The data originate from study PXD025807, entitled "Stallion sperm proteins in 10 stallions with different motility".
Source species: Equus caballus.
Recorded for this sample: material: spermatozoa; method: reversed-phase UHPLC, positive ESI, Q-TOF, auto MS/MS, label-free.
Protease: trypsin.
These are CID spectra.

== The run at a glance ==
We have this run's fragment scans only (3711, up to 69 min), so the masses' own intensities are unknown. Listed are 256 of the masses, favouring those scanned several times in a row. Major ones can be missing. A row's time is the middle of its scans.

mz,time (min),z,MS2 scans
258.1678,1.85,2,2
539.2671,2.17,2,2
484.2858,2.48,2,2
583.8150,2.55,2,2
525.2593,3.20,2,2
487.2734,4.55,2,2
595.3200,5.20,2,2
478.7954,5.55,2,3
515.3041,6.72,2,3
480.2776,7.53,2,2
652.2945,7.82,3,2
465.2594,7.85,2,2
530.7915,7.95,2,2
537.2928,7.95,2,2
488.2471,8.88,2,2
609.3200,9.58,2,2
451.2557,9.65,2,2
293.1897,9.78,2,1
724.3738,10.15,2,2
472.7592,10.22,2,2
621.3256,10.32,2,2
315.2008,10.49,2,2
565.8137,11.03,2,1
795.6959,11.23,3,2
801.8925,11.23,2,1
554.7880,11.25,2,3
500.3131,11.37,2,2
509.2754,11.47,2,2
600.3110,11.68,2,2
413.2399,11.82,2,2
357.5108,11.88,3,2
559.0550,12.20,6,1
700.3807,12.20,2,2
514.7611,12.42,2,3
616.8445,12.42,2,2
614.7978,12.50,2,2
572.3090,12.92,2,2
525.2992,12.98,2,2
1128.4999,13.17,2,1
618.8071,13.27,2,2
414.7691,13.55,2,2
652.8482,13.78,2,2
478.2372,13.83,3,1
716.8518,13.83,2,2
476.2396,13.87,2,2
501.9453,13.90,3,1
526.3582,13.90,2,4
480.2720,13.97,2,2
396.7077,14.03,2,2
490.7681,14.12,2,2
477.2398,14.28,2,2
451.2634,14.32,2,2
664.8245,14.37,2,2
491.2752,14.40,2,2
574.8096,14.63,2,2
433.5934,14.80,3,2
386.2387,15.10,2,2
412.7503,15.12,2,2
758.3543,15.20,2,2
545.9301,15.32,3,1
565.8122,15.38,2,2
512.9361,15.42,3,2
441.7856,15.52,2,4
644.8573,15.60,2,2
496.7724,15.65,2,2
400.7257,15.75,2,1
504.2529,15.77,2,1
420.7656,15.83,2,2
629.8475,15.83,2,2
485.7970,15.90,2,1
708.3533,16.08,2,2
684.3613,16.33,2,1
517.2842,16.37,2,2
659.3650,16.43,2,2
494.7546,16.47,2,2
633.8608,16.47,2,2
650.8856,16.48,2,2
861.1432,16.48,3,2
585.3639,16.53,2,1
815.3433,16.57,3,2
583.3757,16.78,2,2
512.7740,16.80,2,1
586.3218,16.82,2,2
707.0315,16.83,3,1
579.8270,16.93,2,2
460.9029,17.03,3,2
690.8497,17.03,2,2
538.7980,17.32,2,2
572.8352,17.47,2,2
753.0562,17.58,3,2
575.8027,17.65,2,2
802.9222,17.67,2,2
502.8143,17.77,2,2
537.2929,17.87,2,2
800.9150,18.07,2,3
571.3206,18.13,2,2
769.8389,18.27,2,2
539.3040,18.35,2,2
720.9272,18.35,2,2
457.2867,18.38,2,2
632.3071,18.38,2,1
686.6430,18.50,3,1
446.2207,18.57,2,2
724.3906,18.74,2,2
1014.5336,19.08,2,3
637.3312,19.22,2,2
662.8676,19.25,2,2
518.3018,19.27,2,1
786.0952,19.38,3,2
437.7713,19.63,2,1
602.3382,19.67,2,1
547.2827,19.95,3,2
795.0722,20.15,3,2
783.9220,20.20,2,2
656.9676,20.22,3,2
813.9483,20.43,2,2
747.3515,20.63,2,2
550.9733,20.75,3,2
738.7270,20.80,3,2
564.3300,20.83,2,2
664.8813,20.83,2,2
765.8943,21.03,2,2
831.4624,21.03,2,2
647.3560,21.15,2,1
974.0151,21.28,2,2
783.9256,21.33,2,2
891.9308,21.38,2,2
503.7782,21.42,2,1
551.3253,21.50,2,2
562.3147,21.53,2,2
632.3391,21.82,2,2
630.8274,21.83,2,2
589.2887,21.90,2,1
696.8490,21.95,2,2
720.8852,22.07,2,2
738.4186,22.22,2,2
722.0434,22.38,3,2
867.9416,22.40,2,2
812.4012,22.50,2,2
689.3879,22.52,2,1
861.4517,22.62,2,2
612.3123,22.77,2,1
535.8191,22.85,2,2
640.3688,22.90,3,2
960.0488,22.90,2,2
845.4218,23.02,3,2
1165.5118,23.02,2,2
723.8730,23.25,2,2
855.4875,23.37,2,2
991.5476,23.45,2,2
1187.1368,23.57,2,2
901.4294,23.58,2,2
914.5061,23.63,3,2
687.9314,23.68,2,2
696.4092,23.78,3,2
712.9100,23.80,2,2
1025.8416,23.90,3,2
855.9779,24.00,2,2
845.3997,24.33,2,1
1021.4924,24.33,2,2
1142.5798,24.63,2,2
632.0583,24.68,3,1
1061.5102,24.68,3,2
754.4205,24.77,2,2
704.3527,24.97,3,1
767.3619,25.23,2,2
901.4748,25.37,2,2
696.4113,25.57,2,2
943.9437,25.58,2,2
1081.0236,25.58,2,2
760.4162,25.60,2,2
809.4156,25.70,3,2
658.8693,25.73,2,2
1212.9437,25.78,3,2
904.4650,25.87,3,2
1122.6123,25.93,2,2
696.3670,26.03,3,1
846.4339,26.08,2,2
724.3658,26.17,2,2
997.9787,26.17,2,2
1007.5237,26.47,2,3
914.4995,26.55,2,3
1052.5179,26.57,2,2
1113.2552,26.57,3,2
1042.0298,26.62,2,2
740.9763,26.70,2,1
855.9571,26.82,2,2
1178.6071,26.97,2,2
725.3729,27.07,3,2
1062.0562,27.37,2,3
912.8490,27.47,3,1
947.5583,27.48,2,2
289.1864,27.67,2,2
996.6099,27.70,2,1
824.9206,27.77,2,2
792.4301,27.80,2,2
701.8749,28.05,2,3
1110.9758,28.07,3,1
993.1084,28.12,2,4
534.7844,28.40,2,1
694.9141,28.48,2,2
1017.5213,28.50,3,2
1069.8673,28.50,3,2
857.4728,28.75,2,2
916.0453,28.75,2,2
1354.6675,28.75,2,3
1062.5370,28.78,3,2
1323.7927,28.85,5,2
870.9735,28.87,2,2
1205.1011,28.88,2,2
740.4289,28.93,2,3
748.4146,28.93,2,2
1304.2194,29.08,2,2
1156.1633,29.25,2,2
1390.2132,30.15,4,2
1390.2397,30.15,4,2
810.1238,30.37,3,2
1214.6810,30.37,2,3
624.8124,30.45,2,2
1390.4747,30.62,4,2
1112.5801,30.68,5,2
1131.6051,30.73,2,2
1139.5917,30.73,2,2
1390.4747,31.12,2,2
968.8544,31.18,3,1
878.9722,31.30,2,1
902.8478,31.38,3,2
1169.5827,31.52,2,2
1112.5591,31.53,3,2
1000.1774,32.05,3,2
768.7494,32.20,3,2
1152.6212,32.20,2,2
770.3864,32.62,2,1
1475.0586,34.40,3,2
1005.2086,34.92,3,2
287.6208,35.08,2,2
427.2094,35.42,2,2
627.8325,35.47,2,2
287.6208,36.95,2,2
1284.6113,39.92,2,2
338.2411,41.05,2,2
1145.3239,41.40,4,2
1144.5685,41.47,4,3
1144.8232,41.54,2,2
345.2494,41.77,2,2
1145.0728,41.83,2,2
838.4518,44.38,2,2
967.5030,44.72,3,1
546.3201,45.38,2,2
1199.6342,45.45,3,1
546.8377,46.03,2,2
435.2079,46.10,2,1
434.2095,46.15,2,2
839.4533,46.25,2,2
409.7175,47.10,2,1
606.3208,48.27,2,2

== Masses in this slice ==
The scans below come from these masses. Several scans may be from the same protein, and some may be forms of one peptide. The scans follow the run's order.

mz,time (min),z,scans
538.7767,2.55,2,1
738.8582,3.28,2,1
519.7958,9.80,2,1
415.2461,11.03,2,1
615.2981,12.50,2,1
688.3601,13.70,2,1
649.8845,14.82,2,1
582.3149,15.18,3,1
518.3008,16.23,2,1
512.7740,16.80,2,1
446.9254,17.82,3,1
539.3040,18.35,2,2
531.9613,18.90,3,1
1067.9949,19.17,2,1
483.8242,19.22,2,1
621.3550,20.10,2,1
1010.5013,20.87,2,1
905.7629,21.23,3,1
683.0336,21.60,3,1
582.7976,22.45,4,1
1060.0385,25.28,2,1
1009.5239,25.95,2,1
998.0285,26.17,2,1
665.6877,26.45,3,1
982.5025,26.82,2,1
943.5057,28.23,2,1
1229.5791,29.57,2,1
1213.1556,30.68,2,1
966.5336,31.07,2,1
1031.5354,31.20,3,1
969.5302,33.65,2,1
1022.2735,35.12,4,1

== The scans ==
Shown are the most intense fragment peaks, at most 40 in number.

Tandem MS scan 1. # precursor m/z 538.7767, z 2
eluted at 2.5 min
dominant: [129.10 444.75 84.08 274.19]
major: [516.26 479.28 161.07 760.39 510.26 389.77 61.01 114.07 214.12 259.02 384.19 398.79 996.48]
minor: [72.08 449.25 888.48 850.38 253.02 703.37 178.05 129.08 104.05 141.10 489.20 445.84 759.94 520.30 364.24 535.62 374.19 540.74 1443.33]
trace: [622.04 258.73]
Call: GMKGDTVNVR
Reliability: 99%
Interpreted peaks: {"y2+ +VR": 274.19, "y6+": 703.37, "y7+ +G": 760.39, "y8+ +K": 888.48, "y8++": 444.75, "y9++ +M": 510.26, "b4+": 374.19, "b5+ +D": 489.20, "a2+": 161.07, "V immonium": 72.08, "K-NH3 immonium": 84.08, "M immonium": 104.05}

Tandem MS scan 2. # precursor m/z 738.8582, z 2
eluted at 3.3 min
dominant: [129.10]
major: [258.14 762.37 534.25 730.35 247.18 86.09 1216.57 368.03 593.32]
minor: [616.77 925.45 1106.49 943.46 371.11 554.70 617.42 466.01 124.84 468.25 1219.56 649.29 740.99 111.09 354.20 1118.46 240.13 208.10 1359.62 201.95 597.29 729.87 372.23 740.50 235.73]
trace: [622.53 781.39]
Call: KEINETIDGSENK
Reliability: 99%
Interpreted peaks: {"y5+": 534.25, "y7+ +ID": 762.37, "y10+ +NET": 1106.49, "b2+ +KE": 258.14, "b8+": 943.46, "b11+ +GSE": 1216.57, "y1-H2O+": 129.10, "b2-H2O+": 240.13, "b3-NH3+": 354.20, "b4-NH3+": 468.25, "b5-NH3+": 597.29, "b8-H2O+": 925.45, "precursor-NH3++": 730.35, "L/I immonium": 86.09}

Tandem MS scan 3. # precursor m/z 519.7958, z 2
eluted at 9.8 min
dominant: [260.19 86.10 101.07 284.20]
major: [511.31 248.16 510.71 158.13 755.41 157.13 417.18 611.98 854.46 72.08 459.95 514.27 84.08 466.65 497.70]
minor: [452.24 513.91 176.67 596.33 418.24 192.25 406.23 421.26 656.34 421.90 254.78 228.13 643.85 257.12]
Call: AIVVHGSDLK
Reliability: 90%
Interpreted peaks: {"y2+ +LK": 260.19, "y6+": 656.34, "y7+ +V": 755.41, "y8+ +V": 854.46, "b3+ +AIV": 284.20, "a2+": 157.13, "V immonium": 72.08, "K-NH3 immonium": 84.08, "L/I immonium": 86.10}

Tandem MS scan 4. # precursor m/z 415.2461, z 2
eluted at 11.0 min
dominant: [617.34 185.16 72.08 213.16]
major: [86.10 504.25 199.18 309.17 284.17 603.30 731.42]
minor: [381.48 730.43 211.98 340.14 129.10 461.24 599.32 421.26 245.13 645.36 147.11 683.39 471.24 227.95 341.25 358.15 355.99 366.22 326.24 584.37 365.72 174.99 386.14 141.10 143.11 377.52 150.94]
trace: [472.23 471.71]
Call: VLLGYHK
Reliability: 95%
Interpreted peaks: {"y1+ +K": 147.11, "y2+ +H": 284.17, "y4+ +GY": 504.25, "y5+ +L": 617.34, "y5++": 309.17, "y6+ +L": 730.43, "y6++": 365.72, "b2+ +VL": 213.16, "b3+ +L": 326.24, "b6+ +GYH": 683.39, "y1-H2O+": 129.10, "a2+": 185.16, "internal GYH": 358.15, "internal LGYH": 471.24, "V immonium": 72.08, "L/I immonium": 86.10}

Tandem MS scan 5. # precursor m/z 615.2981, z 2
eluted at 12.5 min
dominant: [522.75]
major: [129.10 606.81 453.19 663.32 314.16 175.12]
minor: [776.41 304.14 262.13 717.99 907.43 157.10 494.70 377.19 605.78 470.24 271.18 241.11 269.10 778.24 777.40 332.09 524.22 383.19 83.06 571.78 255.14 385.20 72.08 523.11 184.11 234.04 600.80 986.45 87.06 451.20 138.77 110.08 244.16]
Call: no reliable match

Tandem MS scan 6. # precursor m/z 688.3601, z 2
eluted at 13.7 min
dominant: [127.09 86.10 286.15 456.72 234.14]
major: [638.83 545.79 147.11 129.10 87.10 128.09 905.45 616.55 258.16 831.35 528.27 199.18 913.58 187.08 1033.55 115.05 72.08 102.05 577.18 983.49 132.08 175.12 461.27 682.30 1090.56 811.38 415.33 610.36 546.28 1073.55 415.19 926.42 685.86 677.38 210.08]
Call: VWGKNDETLVSK
Reliability: 99%
Interpreted peaks: {"y1+ +K": 147.11, "y2+ +S": 234.14, "y8+": 905.45, "y9+ +K": 1033.55, "y10+ +G": 1090.56, "y10++": 545.79, "y11++ +W": 638.83, "b2+ +VW": 286.15, "b7++": 415.19, "y1-H2O+": 129.10, "y10-NH3+": 1073.55, "b7-H2O+": 811.38, "b8-H2O++": 456.72, "a2+": 258.16, "V immonium": 72.08, "L/I immonium": 86.10, "E immonium": 102.05}

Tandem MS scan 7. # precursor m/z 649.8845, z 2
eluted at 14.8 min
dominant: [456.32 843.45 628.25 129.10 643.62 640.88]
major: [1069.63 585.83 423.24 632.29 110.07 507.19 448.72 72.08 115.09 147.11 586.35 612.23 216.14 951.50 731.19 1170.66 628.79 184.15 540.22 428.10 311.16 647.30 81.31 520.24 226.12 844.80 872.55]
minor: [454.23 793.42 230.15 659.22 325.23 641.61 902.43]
Call: KTLLPQLDKDK
Reliability: 90%
Interpreted peaks: {"y1+ +K": 147.11, "y7+": 843.45, "y9+ +LL": 1069.63, "y10+ +T": 1170.66, "y10++": 585.83, "b2+ +KT": 230.15, "b4+ +LL": 456.32, "y1-H2O+": 129.10, "b3-H2O+": 325.23, "precursor-H2O++": 640.88, "internal PQLD": 454.23}

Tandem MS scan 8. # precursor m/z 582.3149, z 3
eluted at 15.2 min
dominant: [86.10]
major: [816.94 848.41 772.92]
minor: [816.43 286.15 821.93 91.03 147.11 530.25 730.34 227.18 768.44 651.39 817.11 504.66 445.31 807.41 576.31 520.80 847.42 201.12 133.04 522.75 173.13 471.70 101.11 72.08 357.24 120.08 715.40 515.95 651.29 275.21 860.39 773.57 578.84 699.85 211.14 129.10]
Call: LSDEERETVLQGLKK
Reliability: 99%
Interpreted peaks: {"y1+ +K": 147.11, "y2+ +K": 275.21, "y4+ +GL": 445.31, "y12++": 715.40, "y13++ +D": 772.92, "y14++ +S": 816.43, "b2+ +LS": 201.12, "b6+": 730.34, "b9++ +ETV": 530.25, "y1-H2O+": 129.10, "a2+": 173.13, "precursor-H2O+++": 576.31, "V immonium": 72.08, "L/I immonium": 86.10, "K immonium": 101.11, "y14++ iso1": 816.94}

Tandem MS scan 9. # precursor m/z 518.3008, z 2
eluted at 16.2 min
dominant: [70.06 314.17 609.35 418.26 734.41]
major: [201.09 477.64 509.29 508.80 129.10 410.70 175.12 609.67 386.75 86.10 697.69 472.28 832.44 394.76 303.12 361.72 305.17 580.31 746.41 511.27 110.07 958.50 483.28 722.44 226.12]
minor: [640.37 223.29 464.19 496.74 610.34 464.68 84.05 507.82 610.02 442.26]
Call: AELLHSLPR
Reliability: 98%
Interpreted peaks: {"y1+ +R": 175.12, "y4+ +SLP": 472.28, "y5+ +H": 609.35, "y6+ +L": 722.44, "y6++": 361.72, "y7++ +L": 418.26, "b2+ +AE": 201.09, "b3+ +L": 314.17, "b7-H2O+": 746.41, "precursor-H2O++": 509.29, "P immonium": 70.06, "L/I immonium": 86.10, "H immonium": 110.07}

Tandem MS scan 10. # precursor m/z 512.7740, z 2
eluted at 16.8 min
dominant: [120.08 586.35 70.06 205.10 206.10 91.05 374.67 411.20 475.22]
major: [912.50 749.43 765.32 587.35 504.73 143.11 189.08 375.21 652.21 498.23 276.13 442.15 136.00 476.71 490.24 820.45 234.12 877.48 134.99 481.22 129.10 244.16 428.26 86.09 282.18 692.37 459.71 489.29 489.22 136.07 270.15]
Call: FGAYPALASK
Reliability: 99%
Interpreted peaks: {"y5+": 489.29, "y6+ +P": 586.35, "y7+ +Y": 749.43, "y7++": 375.21, "y8+ +A": 820.45, "y9+ +G": 877.48, "b2+ +FG": 205.10, "b3+ +A": 276.13, "y1-H2O+": 129.10, "P immonium": 70.06, "L/I immonium": 86.09, "F immonium": 120.08, "Y immonium": 136.07}

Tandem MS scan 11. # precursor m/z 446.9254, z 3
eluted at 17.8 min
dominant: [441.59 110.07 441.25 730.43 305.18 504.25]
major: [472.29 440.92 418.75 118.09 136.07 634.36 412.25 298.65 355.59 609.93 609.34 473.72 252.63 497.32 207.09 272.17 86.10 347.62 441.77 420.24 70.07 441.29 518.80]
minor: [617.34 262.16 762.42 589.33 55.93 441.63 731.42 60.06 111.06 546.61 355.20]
Compared with scan 9, this peptide measures about 303.17 Da heavier. Shared peaks include that scan's y4+ and y5+. Shifted by that mass: that scan's b2+ to 504.25 (b4+ here), b3+ to 617.34 (b5+ here).
Call: FRAELLHSLPR
Reliability: 90%
Interpreted peaks: {"y2+ +PR": 272.17, "y4+ +SL": 472.29, "y5+ +H": 609.34, "y5++": 305.18, "b4+": 504.25, "b4++": 252.63, "b5+ +L": 617.34, "b6+ +L": 730.43, "precursor-H2O+++": 440.92, "precursor-NH3+++": 441.25, "P immonium": 70.07, "L/I immonium": 86.10, "H immonium": 110.07, "precursor-NH3+++ iso1": 441.59}

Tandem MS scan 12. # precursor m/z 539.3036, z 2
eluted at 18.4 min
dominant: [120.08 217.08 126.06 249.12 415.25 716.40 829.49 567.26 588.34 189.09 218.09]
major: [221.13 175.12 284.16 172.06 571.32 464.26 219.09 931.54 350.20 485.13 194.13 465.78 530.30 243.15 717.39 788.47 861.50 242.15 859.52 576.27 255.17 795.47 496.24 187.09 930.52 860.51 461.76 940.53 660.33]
Call: FTLQNTVVR
Reliability: 99%
Interpreted peaks: {"y1+ +R": 175.12, "y5+": 588.34, "y6+ +Q": 716.40, "y7+ +L": 829.49, "y7++": 415.25, "y8+ +T": 930.52, "y8++": 465.78, "b2+ +FT": 249.12, "y5-NH3+": 571.32, "a2+": 221.13, "precursor-H2O++": 530.30, "F immonium": 120.08}

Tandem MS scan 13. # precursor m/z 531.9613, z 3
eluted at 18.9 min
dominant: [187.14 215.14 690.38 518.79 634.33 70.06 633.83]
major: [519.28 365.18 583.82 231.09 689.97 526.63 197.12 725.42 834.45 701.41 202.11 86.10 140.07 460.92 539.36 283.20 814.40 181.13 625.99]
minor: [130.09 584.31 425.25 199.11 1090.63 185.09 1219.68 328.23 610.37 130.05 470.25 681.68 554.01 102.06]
Call: TLITEPTHYLIHR
Reliability: 90%
Interpreted peaks: {"y5+": 701.41, "y8++ +PTH": 518.79, "y10++ +TE": 633.83, "y11++ +I": 690.38, "b2+ +TL": 215.14, "a2+": 187.14, "internal TE": 231.09, "P immonium": 70.06, "L/I immonium": 86.10, "E immonium": 102.06, "y10++ iso1": 634.33}

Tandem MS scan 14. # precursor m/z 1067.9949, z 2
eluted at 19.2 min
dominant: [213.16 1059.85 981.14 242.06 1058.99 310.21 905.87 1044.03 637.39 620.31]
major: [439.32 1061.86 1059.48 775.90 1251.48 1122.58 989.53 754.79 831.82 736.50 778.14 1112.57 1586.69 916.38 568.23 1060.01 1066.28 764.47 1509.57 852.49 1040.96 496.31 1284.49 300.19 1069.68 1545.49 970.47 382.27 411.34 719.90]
Call: VIIITSHSMEEC[Carbamidomethyl]DALC[Carbamidomethyl]TR
Reliability: 90%
Interpreted peaks: {"y5+": 620.31, "y10+": 1284.49, "y12++ +HS": 754.79, "b2+ +VI": 213.16, "b4+ +II": 439.32, "b7+ +TSH": 764.47, "b14+": 1586.69, "y9-H2O++": 568.23, "precursor-H2O++": 1058.99, "precursor-NH3++": 1059.48}

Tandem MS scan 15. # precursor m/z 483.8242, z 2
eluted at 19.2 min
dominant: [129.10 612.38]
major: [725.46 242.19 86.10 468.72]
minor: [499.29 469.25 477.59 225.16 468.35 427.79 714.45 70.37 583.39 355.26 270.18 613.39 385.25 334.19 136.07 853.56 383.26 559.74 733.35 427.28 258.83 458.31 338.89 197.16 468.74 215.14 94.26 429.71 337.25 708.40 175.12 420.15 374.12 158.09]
Call: LKLINPLR
Reliability: 99%
Interpreted peaks: {"y1+ +R": 175.12, "y3+ +PL": 385.25, "y4+ +N": 499.29, "y5+ +I": 612.38, "y6+ +L": 725.46, "y7+ +K": 853.56, "y7++": 427.28, "b2+ +LK": 242.19, "b3+ +L": 355.26, "b4+ +I": 468.35, "y1-NH3+": 158.09, "b2-NH3+": 225.16, "b3-H2O+": 337.25, "L/I immonium": 86.10}

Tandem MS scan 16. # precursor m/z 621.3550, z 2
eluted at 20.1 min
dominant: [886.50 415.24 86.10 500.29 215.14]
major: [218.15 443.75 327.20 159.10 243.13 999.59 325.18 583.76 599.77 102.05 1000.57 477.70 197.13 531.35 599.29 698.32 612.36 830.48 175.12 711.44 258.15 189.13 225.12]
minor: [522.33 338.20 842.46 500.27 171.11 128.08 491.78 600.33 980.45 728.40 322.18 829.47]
Call: ELLGPSNSLLAK
Reliability: 90%
Interpreted peaks: {"y2+ +AK": 218.15, "y5+ +SLL": 531.35, "y8+ +PSN": 829.47, "y8++": 415.24, "y9+ +G": 886.50, "y9++": 443.75, "y10+ +L": 999.59, "y10++": 500.29, "b2+ +EL": 243.13, "y10-NH3++": 491.78, "b2-H2O+": 225.12, "b3-H2O+": 338.20, "a1+": 102.05, "a2+": 215.14, "precursor-H2O++": 612.36, "internal LG": 171.11, "L/I immonium": 86.10}

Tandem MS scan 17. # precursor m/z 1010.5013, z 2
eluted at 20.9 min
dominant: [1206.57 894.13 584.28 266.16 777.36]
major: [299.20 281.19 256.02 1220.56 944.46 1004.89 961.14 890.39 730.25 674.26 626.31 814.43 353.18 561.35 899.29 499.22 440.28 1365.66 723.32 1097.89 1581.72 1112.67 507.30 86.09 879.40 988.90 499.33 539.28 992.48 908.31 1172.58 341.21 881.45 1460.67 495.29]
Call: GVGIISEGTETAEDTTAQLK
Reliability: 60%
Alternative assignments: anything else [40%]
Interpreted peaks: {"y10++": 539.28, "y11+ +E": 1206.57, "b5+": 440.28, "b9+": 814.43, "b15+": 1460.67, "L/I immonium": 86.09}

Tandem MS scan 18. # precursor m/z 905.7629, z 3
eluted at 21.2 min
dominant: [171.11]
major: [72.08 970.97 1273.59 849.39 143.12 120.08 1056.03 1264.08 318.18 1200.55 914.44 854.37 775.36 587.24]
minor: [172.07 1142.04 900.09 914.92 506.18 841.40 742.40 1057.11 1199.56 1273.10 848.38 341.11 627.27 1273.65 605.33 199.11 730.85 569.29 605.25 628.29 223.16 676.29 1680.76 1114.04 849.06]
Call: VAFDGDAVLFSDESDHIAKEHGLDK
Reliability: 90%
Interpreted peaks: {"y5+": 569.29, "y15+": 1680.76, "y16++ +F": 914.44, "y17++ +L": 970.97, "y19++ +AV": 1056.03, "y21++ +GD": 1142.04, "y22++ +D": 1199.56, "y23++ +F": 1273.10, "y23+++": 849.06, "b2+ +VA": 171.11, "b3+ +F": 318.18, "b6+ +DGD": 605.25, "b7+ +A": 676.29, "b8+ +V": 775.36, "y13-H2O++": 730.85, "y23-H2O++": 1264.08, "b6-H2O+": 587.24, "a2+": 143.12, "precursor-NH3+++": 900.09, "V immonium": 72.08, "F immonium": 120.08}

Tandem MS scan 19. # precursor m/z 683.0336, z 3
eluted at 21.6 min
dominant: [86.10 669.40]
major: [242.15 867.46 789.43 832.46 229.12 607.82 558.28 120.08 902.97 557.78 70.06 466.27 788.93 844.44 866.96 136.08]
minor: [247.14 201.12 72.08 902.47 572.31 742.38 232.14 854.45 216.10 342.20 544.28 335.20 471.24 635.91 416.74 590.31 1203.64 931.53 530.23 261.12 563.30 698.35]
Call: DLIEPYIPHYTGLKPYK
Reliability: 90%
Interpreted peaks: {"y10+": 1203.64, "y13++ +PYI": 788.93, "b2+ +DL": 229.12, "b3+ +I": 342.20, "b4+ +E": 471.24, "b7+ +PYI": 844.44, "a2+": 201.12, "P immonium": 70.06, "L/I immonium": 86.10, "Y immonium": 136.08, "y13++ iso1": 789.43}

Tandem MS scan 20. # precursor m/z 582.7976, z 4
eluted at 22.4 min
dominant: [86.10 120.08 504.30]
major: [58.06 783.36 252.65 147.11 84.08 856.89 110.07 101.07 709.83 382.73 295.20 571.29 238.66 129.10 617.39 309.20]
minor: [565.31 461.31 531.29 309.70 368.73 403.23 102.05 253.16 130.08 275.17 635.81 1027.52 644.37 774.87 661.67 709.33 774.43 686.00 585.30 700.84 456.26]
Call: IRPHIFFDDQMFHIQGAQK
Reliability: 99%
Interpreted peaks: {"y1+ +K": 147.11, "y2+ +Q": 275.17, "y4+ +GA": 403.23, "y5+ +Q": 531.29, "y6+ +I": 644.37, "y12++": 709.33, "b4+": 504.30, "b4++": 252.65, "b5+ +I": 617.39, "b5++": 309.20, "b6++ +F": 382.73, "b7++ +F": 456.26, "b9++ +DD": 571.29, "b11++ +QM": 700.84, "b16+++": 661.67, "b17++ +A": 1027.52, "y1-H2O+": 129.10, "K-NH3 immonium": 84.08, "L/I immonium": 86.10, "Q immonium": 101.07, "H immonium": 110.07, "F immonium": 120.08}

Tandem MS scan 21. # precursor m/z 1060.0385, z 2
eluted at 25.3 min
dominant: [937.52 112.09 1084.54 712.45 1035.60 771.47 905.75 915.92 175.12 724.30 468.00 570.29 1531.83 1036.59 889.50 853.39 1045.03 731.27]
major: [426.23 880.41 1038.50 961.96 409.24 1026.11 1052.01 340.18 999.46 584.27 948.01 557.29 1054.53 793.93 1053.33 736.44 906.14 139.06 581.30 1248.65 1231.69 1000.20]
Call: VPQTC[Carbamidomethyl]WVAGWGFLKENAR
Reliability: 90%
Interpreted peaks: {"y1+ +R": 175.12, "y11+": 1248.65, "y16++": 961.96, "b4+": 426.23, "b9+": 999.46, "b15++": 880.41, "b7-H2O+": 853.39, "R-NH3 immonium": 112.09}

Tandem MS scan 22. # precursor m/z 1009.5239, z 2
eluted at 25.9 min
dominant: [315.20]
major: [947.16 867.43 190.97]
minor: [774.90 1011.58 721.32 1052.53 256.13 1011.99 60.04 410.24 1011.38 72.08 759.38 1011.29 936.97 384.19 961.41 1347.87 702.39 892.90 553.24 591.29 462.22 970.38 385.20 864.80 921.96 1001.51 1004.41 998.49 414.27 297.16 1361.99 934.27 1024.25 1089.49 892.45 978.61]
Call: unassigned

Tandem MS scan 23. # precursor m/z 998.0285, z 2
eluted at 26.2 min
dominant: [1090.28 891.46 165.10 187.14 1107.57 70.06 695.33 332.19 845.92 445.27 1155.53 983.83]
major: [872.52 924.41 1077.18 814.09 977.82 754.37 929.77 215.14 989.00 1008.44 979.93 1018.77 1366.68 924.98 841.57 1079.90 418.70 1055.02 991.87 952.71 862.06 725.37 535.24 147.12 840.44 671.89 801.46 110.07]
Call: TITFQQFQEAVKELGQK
Reliability: 90%
Interpreted peaks: {"y1+ +K": 147.12, "y3+ +GQ": 332.19, "y4+ +L": 445.27, "y8+": 872.52, "y14++": 840.44, "b2+ +TI": 215.14, "b16++": 924.98, "a2+": 187.14}

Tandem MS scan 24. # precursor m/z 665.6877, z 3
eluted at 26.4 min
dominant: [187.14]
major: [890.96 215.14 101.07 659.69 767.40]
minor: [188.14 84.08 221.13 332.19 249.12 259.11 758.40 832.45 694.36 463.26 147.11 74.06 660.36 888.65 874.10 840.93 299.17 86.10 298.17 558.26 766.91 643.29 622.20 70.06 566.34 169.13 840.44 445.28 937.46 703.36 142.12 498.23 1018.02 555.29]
The same neutral mass as scan 23, in a different charge state and at about the same time. The peaks in common include scan 23's b2+, y1+, y3+, y4+ and y14++.
Call: TITFQQFQEAVKELGQK
Reliability: 90%
Interpreted peaks: {"y1+ +K": 147.11, "y1++": 74.06, "y3+ +GQ": 332.19, "y4+ +L": 445.28, "y13++": 766.91, "y14++ +F": 840.44, "y15++ +T": 890.96, "b2+ +TI": 215.14, "b4+ +TF": 463.26, "b14++": 832.45, "y12-NH3++": 694.36, "y13-NH3++": 758.40, "b3-H2O+": 298.17, "a2+": 187.14, "precursor-H2O+++": 659.69, "internal TF-CO": 221.13, "internal TF": 249.12, "internal LGQ": 299.17, "K-NH3 immonium": 84.08, "L/I immonium": 86.10, "Q immonium": 101.07, "y14++ iso1": 840.93}

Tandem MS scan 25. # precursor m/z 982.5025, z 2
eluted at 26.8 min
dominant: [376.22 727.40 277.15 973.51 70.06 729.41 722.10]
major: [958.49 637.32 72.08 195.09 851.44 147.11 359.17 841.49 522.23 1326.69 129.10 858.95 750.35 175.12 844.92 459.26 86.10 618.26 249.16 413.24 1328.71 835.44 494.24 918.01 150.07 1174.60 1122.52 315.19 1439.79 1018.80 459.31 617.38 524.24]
Call: YLVAVDESVHTLEDFVK
Reliability: 90%
Interpreted peaks: {"y1+ +K": 147.11, "y5+": 637.32, "y7+ +TL": 851.44, "y10+ +SVH": 1174.60, "b2+ +YL": 277.15, "b3+ +V": 376.22, "y1-H2O+": 129.10, "y13-H2O++": 750.35, "b9-H2O+": 958.49, "a2+": 249.16, "V immonium": 72.08, "L/I immonium": 86.10}

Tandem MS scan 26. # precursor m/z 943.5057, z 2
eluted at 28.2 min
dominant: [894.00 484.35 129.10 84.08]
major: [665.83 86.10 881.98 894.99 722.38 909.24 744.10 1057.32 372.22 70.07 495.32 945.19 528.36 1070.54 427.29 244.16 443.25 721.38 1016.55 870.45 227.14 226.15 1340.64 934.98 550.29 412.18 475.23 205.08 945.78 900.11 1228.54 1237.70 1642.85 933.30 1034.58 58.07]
Call: RWGLEIDEALFLAGAPK
Reliability: 90%
Interpreted peaks: {"y2+ +PK": 244.16, "y4+ +GA": 372.22, "b7+": 870.45, "b9+ +EA": 1070.54, "b11++ +LF": 665.83, "b12++ +L": 722.38, "b15+ +AGA": 1642.85, "y2-H2O+": 226.15, "y2-NH3+": 227.14, "precursor-NH3++": 934.98, "P immonium": 70.07, "K-NH3 immonium": 84.08, "L/I immonium": 86.10}

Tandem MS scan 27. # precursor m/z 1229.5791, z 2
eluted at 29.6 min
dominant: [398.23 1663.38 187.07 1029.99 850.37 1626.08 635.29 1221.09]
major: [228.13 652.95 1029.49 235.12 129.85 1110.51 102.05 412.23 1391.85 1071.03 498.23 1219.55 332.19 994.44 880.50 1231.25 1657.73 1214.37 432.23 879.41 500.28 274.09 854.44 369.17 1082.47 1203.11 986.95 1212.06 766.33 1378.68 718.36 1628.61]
Call: [Acetyl]-MLNPHMLDSPAVIFDNGSGLC[Carbamidomethyl]K
Reliability: 90%
Interpreted peaks: {"y8+": 850.37, "y10+ +IF": 1110.51, "y19++": 1029.49, "b4+": 498.23, "b5+ +H": 635.29, "b6+ +M": 766.33, "b7+ +L": 879.41, "b8+ +D": 994.44, "precursor-NH3++": 1221.09, "y19++ iso1": 1029.99}

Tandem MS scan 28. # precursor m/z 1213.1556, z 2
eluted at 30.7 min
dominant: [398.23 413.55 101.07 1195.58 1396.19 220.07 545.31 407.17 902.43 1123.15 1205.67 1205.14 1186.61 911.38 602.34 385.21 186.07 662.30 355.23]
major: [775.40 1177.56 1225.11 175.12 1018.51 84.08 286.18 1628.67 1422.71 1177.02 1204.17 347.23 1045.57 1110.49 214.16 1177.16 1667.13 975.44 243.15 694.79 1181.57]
Call: LLQYADALEHLLSTGQGVVLER
Reliability: 60%
Alternative assignments: anything else [40%]
Interpreted peaks: {"y1+ +R": 175.12, "y10+": 1045.57, "b7+": 775.40, "precursor-H2O++": 1204.17, "Q immonium": 101.07}

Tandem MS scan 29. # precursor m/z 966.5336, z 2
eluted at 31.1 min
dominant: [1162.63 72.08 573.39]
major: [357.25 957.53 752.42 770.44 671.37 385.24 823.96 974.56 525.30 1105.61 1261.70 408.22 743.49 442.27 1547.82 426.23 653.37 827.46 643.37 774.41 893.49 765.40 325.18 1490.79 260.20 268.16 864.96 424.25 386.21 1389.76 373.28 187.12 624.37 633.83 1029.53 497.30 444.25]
Call: VSVVGTGAVGMAC[Carbamidomethyl]AVSILLK
Reliability: 99%
Interpreted peaks: {"y2+ +LK": 260.20, "y3+ +L": 373.28, "y5+ +SI": 573.39, "y7+ +AV": 743.49, "y9+ +AC[Carbamidomethyl]": 974.56, "y10+ +M": 1105.61, "y11+ +G": 1162.63, "y12+ +V": 1261.70, "y14+ +GA": 1389.76, "y15+ +T": 1490.79, "y16+ +G": 1547.82, "y16++": 774.41, "y17++ +V": 823.96, "b4+": 385.24, "b5+ +G": 442.27, "b8+ +TGA": 671.37, "b9+ +V": 770.44, "b10+ +G": 827.46, "b12+ +MA": 1029.53, "y16-H2O++": 765.40, "y18-NH3++": 864.96, "b3-H2O+": 268.16, "b5-H2O+": 424.25, "b6-H2O+": 525.30, "b8-H2O+": 653.37, "b9-H2O+": 752.42, "a4+": 357.25, "a8+": 643.37, "precursor-H2O++": 957.53, "V immonium": 72.08}

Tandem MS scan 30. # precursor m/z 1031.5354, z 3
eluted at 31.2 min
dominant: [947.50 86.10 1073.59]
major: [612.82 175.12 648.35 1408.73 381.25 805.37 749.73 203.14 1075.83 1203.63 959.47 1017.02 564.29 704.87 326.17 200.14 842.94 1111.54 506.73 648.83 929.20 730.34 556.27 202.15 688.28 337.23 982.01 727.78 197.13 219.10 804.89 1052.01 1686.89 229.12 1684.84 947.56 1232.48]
Call: SVHPYEVAEVIALPVEQGNIPYLNWVR
Reliability: 90%
Interpreted peaks: {"y7+": 947.50, "y14++": 842.94, "b9++": 506.73, "b10+ +V": 1111.54, "b10++": 556.27, "b11++ +I": 612.82, "b12++ +A": 648.35, "b13+ +L": 1408.73, "b13++": 704.87, "b19++": 1017.02, "b22++ +IPY": 1203.63, "internal PV": 197.13, "internal EV": 229.12, "internal PVE": 326.17, "internal ALPV": 381.25, "L/I immonium": 86.10}

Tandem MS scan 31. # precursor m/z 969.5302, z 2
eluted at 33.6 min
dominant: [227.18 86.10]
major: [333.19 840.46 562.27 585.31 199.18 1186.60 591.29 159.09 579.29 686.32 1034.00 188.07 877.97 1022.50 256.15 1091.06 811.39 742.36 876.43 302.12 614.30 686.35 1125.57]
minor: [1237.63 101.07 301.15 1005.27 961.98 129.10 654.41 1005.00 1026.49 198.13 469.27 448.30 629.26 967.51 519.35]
Call: no reliable match

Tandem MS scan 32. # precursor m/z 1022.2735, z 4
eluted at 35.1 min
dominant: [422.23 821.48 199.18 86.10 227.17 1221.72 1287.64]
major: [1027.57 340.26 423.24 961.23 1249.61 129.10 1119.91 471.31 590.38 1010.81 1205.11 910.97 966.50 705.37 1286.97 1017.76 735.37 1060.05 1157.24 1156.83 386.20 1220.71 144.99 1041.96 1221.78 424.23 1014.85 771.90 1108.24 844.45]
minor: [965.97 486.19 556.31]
Call: ILLMFLDIC[Carbamidomethyl]TELSKLC[Carbamidomethyl]QHFEALHSGTPVTNNLLEK picked at isotope +1
Reliability: 50%
Alternative assignments: ILLMFLDIC[Carbamidomethyl]TELSKLC[Carbamidomethyl]Q[Deamidated]HFEALHSGTPVTNNLLEK [10%]; anything else [40%]
Interpreted peaks (first sequence): {"y9+": 1027.57, "y13++": 705.37, "y33+++": 1286.97, "b2+ +IL": 227.17, "b3+ +L": 340.26, "b4+ +M": 471.31, "b30+++": 1157.24, "y10-NH3++": 556.31, "a2+": 199.18, "precursor-NH3++++": 1017.76, "L/I immonium": 86.10}

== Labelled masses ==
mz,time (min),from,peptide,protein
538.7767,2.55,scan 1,GMKGDTVNVR,ODF2
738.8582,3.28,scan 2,KEINETIDGSENK,AKAP3
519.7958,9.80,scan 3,AIVVHGSDLK,ATP1A4
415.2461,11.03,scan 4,VLLGYHK,tryptase (F6UD89)
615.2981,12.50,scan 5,unlabelled,-
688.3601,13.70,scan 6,VWGKNDETLVSK,IZUMO1
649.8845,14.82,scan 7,KTLLPQLDKDK,IQ domain-containing protein N (A0A9L0S995)
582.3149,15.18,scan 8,LSDEERETVLQGLKK,ENKUR
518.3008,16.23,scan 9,AELLHSLPR,Actin like 9 (A0A3Q2HAZ2)
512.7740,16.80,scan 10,FGAYPALASK,ACSBG2
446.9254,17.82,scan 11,FRAELLHSLPR,Actin like 9 (A0A3Q2HAZ2)
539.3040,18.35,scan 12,FTLQNTVVR,ABCA14
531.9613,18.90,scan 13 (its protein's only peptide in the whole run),TLITEPTHYLIHR,FSIP2 (rests on one peptide)
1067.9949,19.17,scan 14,VIIITSHSMEEC[Carbamidomethyl]DALC[Carbamidomethyl]TR,ABCA14
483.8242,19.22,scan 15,LKLINPLR,ACTL7A
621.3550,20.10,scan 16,ELLGPSNSLLAK,NME5
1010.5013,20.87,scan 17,GVGIISEGTETAEDTTAQLK (uncertain),"ATP1A4, if the peptide is right"
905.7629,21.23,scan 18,VAFDGDAVLFSDESDHIAKEHGLDK,NT5C1B
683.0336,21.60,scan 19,DLIEPYIPHYTGLKPYK,CIMIP2A
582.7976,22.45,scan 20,IRPHIFFDDQMFHIQGAQK,NT5C1B
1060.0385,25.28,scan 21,VPQTC[Carbamidomethyl]WVAGWGFLKENAR,ACR
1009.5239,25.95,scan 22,unlabelled,-
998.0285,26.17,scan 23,TITFQQFQEAVKELGQK,TPPP2
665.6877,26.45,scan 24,TITFQQFQEAVKELGQK,TPPP2
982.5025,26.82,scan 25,YLVAVDESVHTLEDFVK,AK7
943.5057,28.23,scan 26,RWGLEIDEALFLAGAPK,NT5C1B
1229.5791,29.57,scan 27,[Acetyl]-MLNPHMLDSPAVIFDNGSGLC[Carbamidomethyl]K,ACTRT2
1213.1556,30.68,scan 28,LLQYADALEHLLSTGQGVVLER (uncertain),"NDUFA10, if the peptide is right"
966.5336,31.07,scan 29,VSVVGTGAVGMAC[Carbamidomethyl]AVSILLK,LDHAL6B
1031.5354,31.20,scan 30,SVHPYEVAEVIALPVEQGNIPYLNWVR,Protein CutA (A0A9L0RZQ3)
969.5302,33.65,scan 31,unlabelled,-
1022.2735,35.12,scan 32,ILLMFLDIC[Carbamidomethyl]TELSKLC[Carbamidomethyl]QHFEALHSGTPVTNNLLEK picked at isotope +1 (only a guess),"SPACA9, if the peptide is right"

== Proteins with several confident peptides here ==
- Scans 9 and 11: 2 peptides of Actin like 9 (A0A3Q2HAZ2). These scans cover residues 398-408 of its 460 residues.
- Scans 12 and 14: 2 peptides of ATP binding cassette subfamily A member 14 (ABCA14, F6UX18). These scans cover residues 493-501 and 1503-1520 of its 1638 residues.
- Scans 18, 20 and 26: 3 peptides of 5'-nucleotidase, cytosolic IB (NT5C1B, F7AJ59). These scans cover residues 459-483, 549-565 and 572-590 of its 608 residues.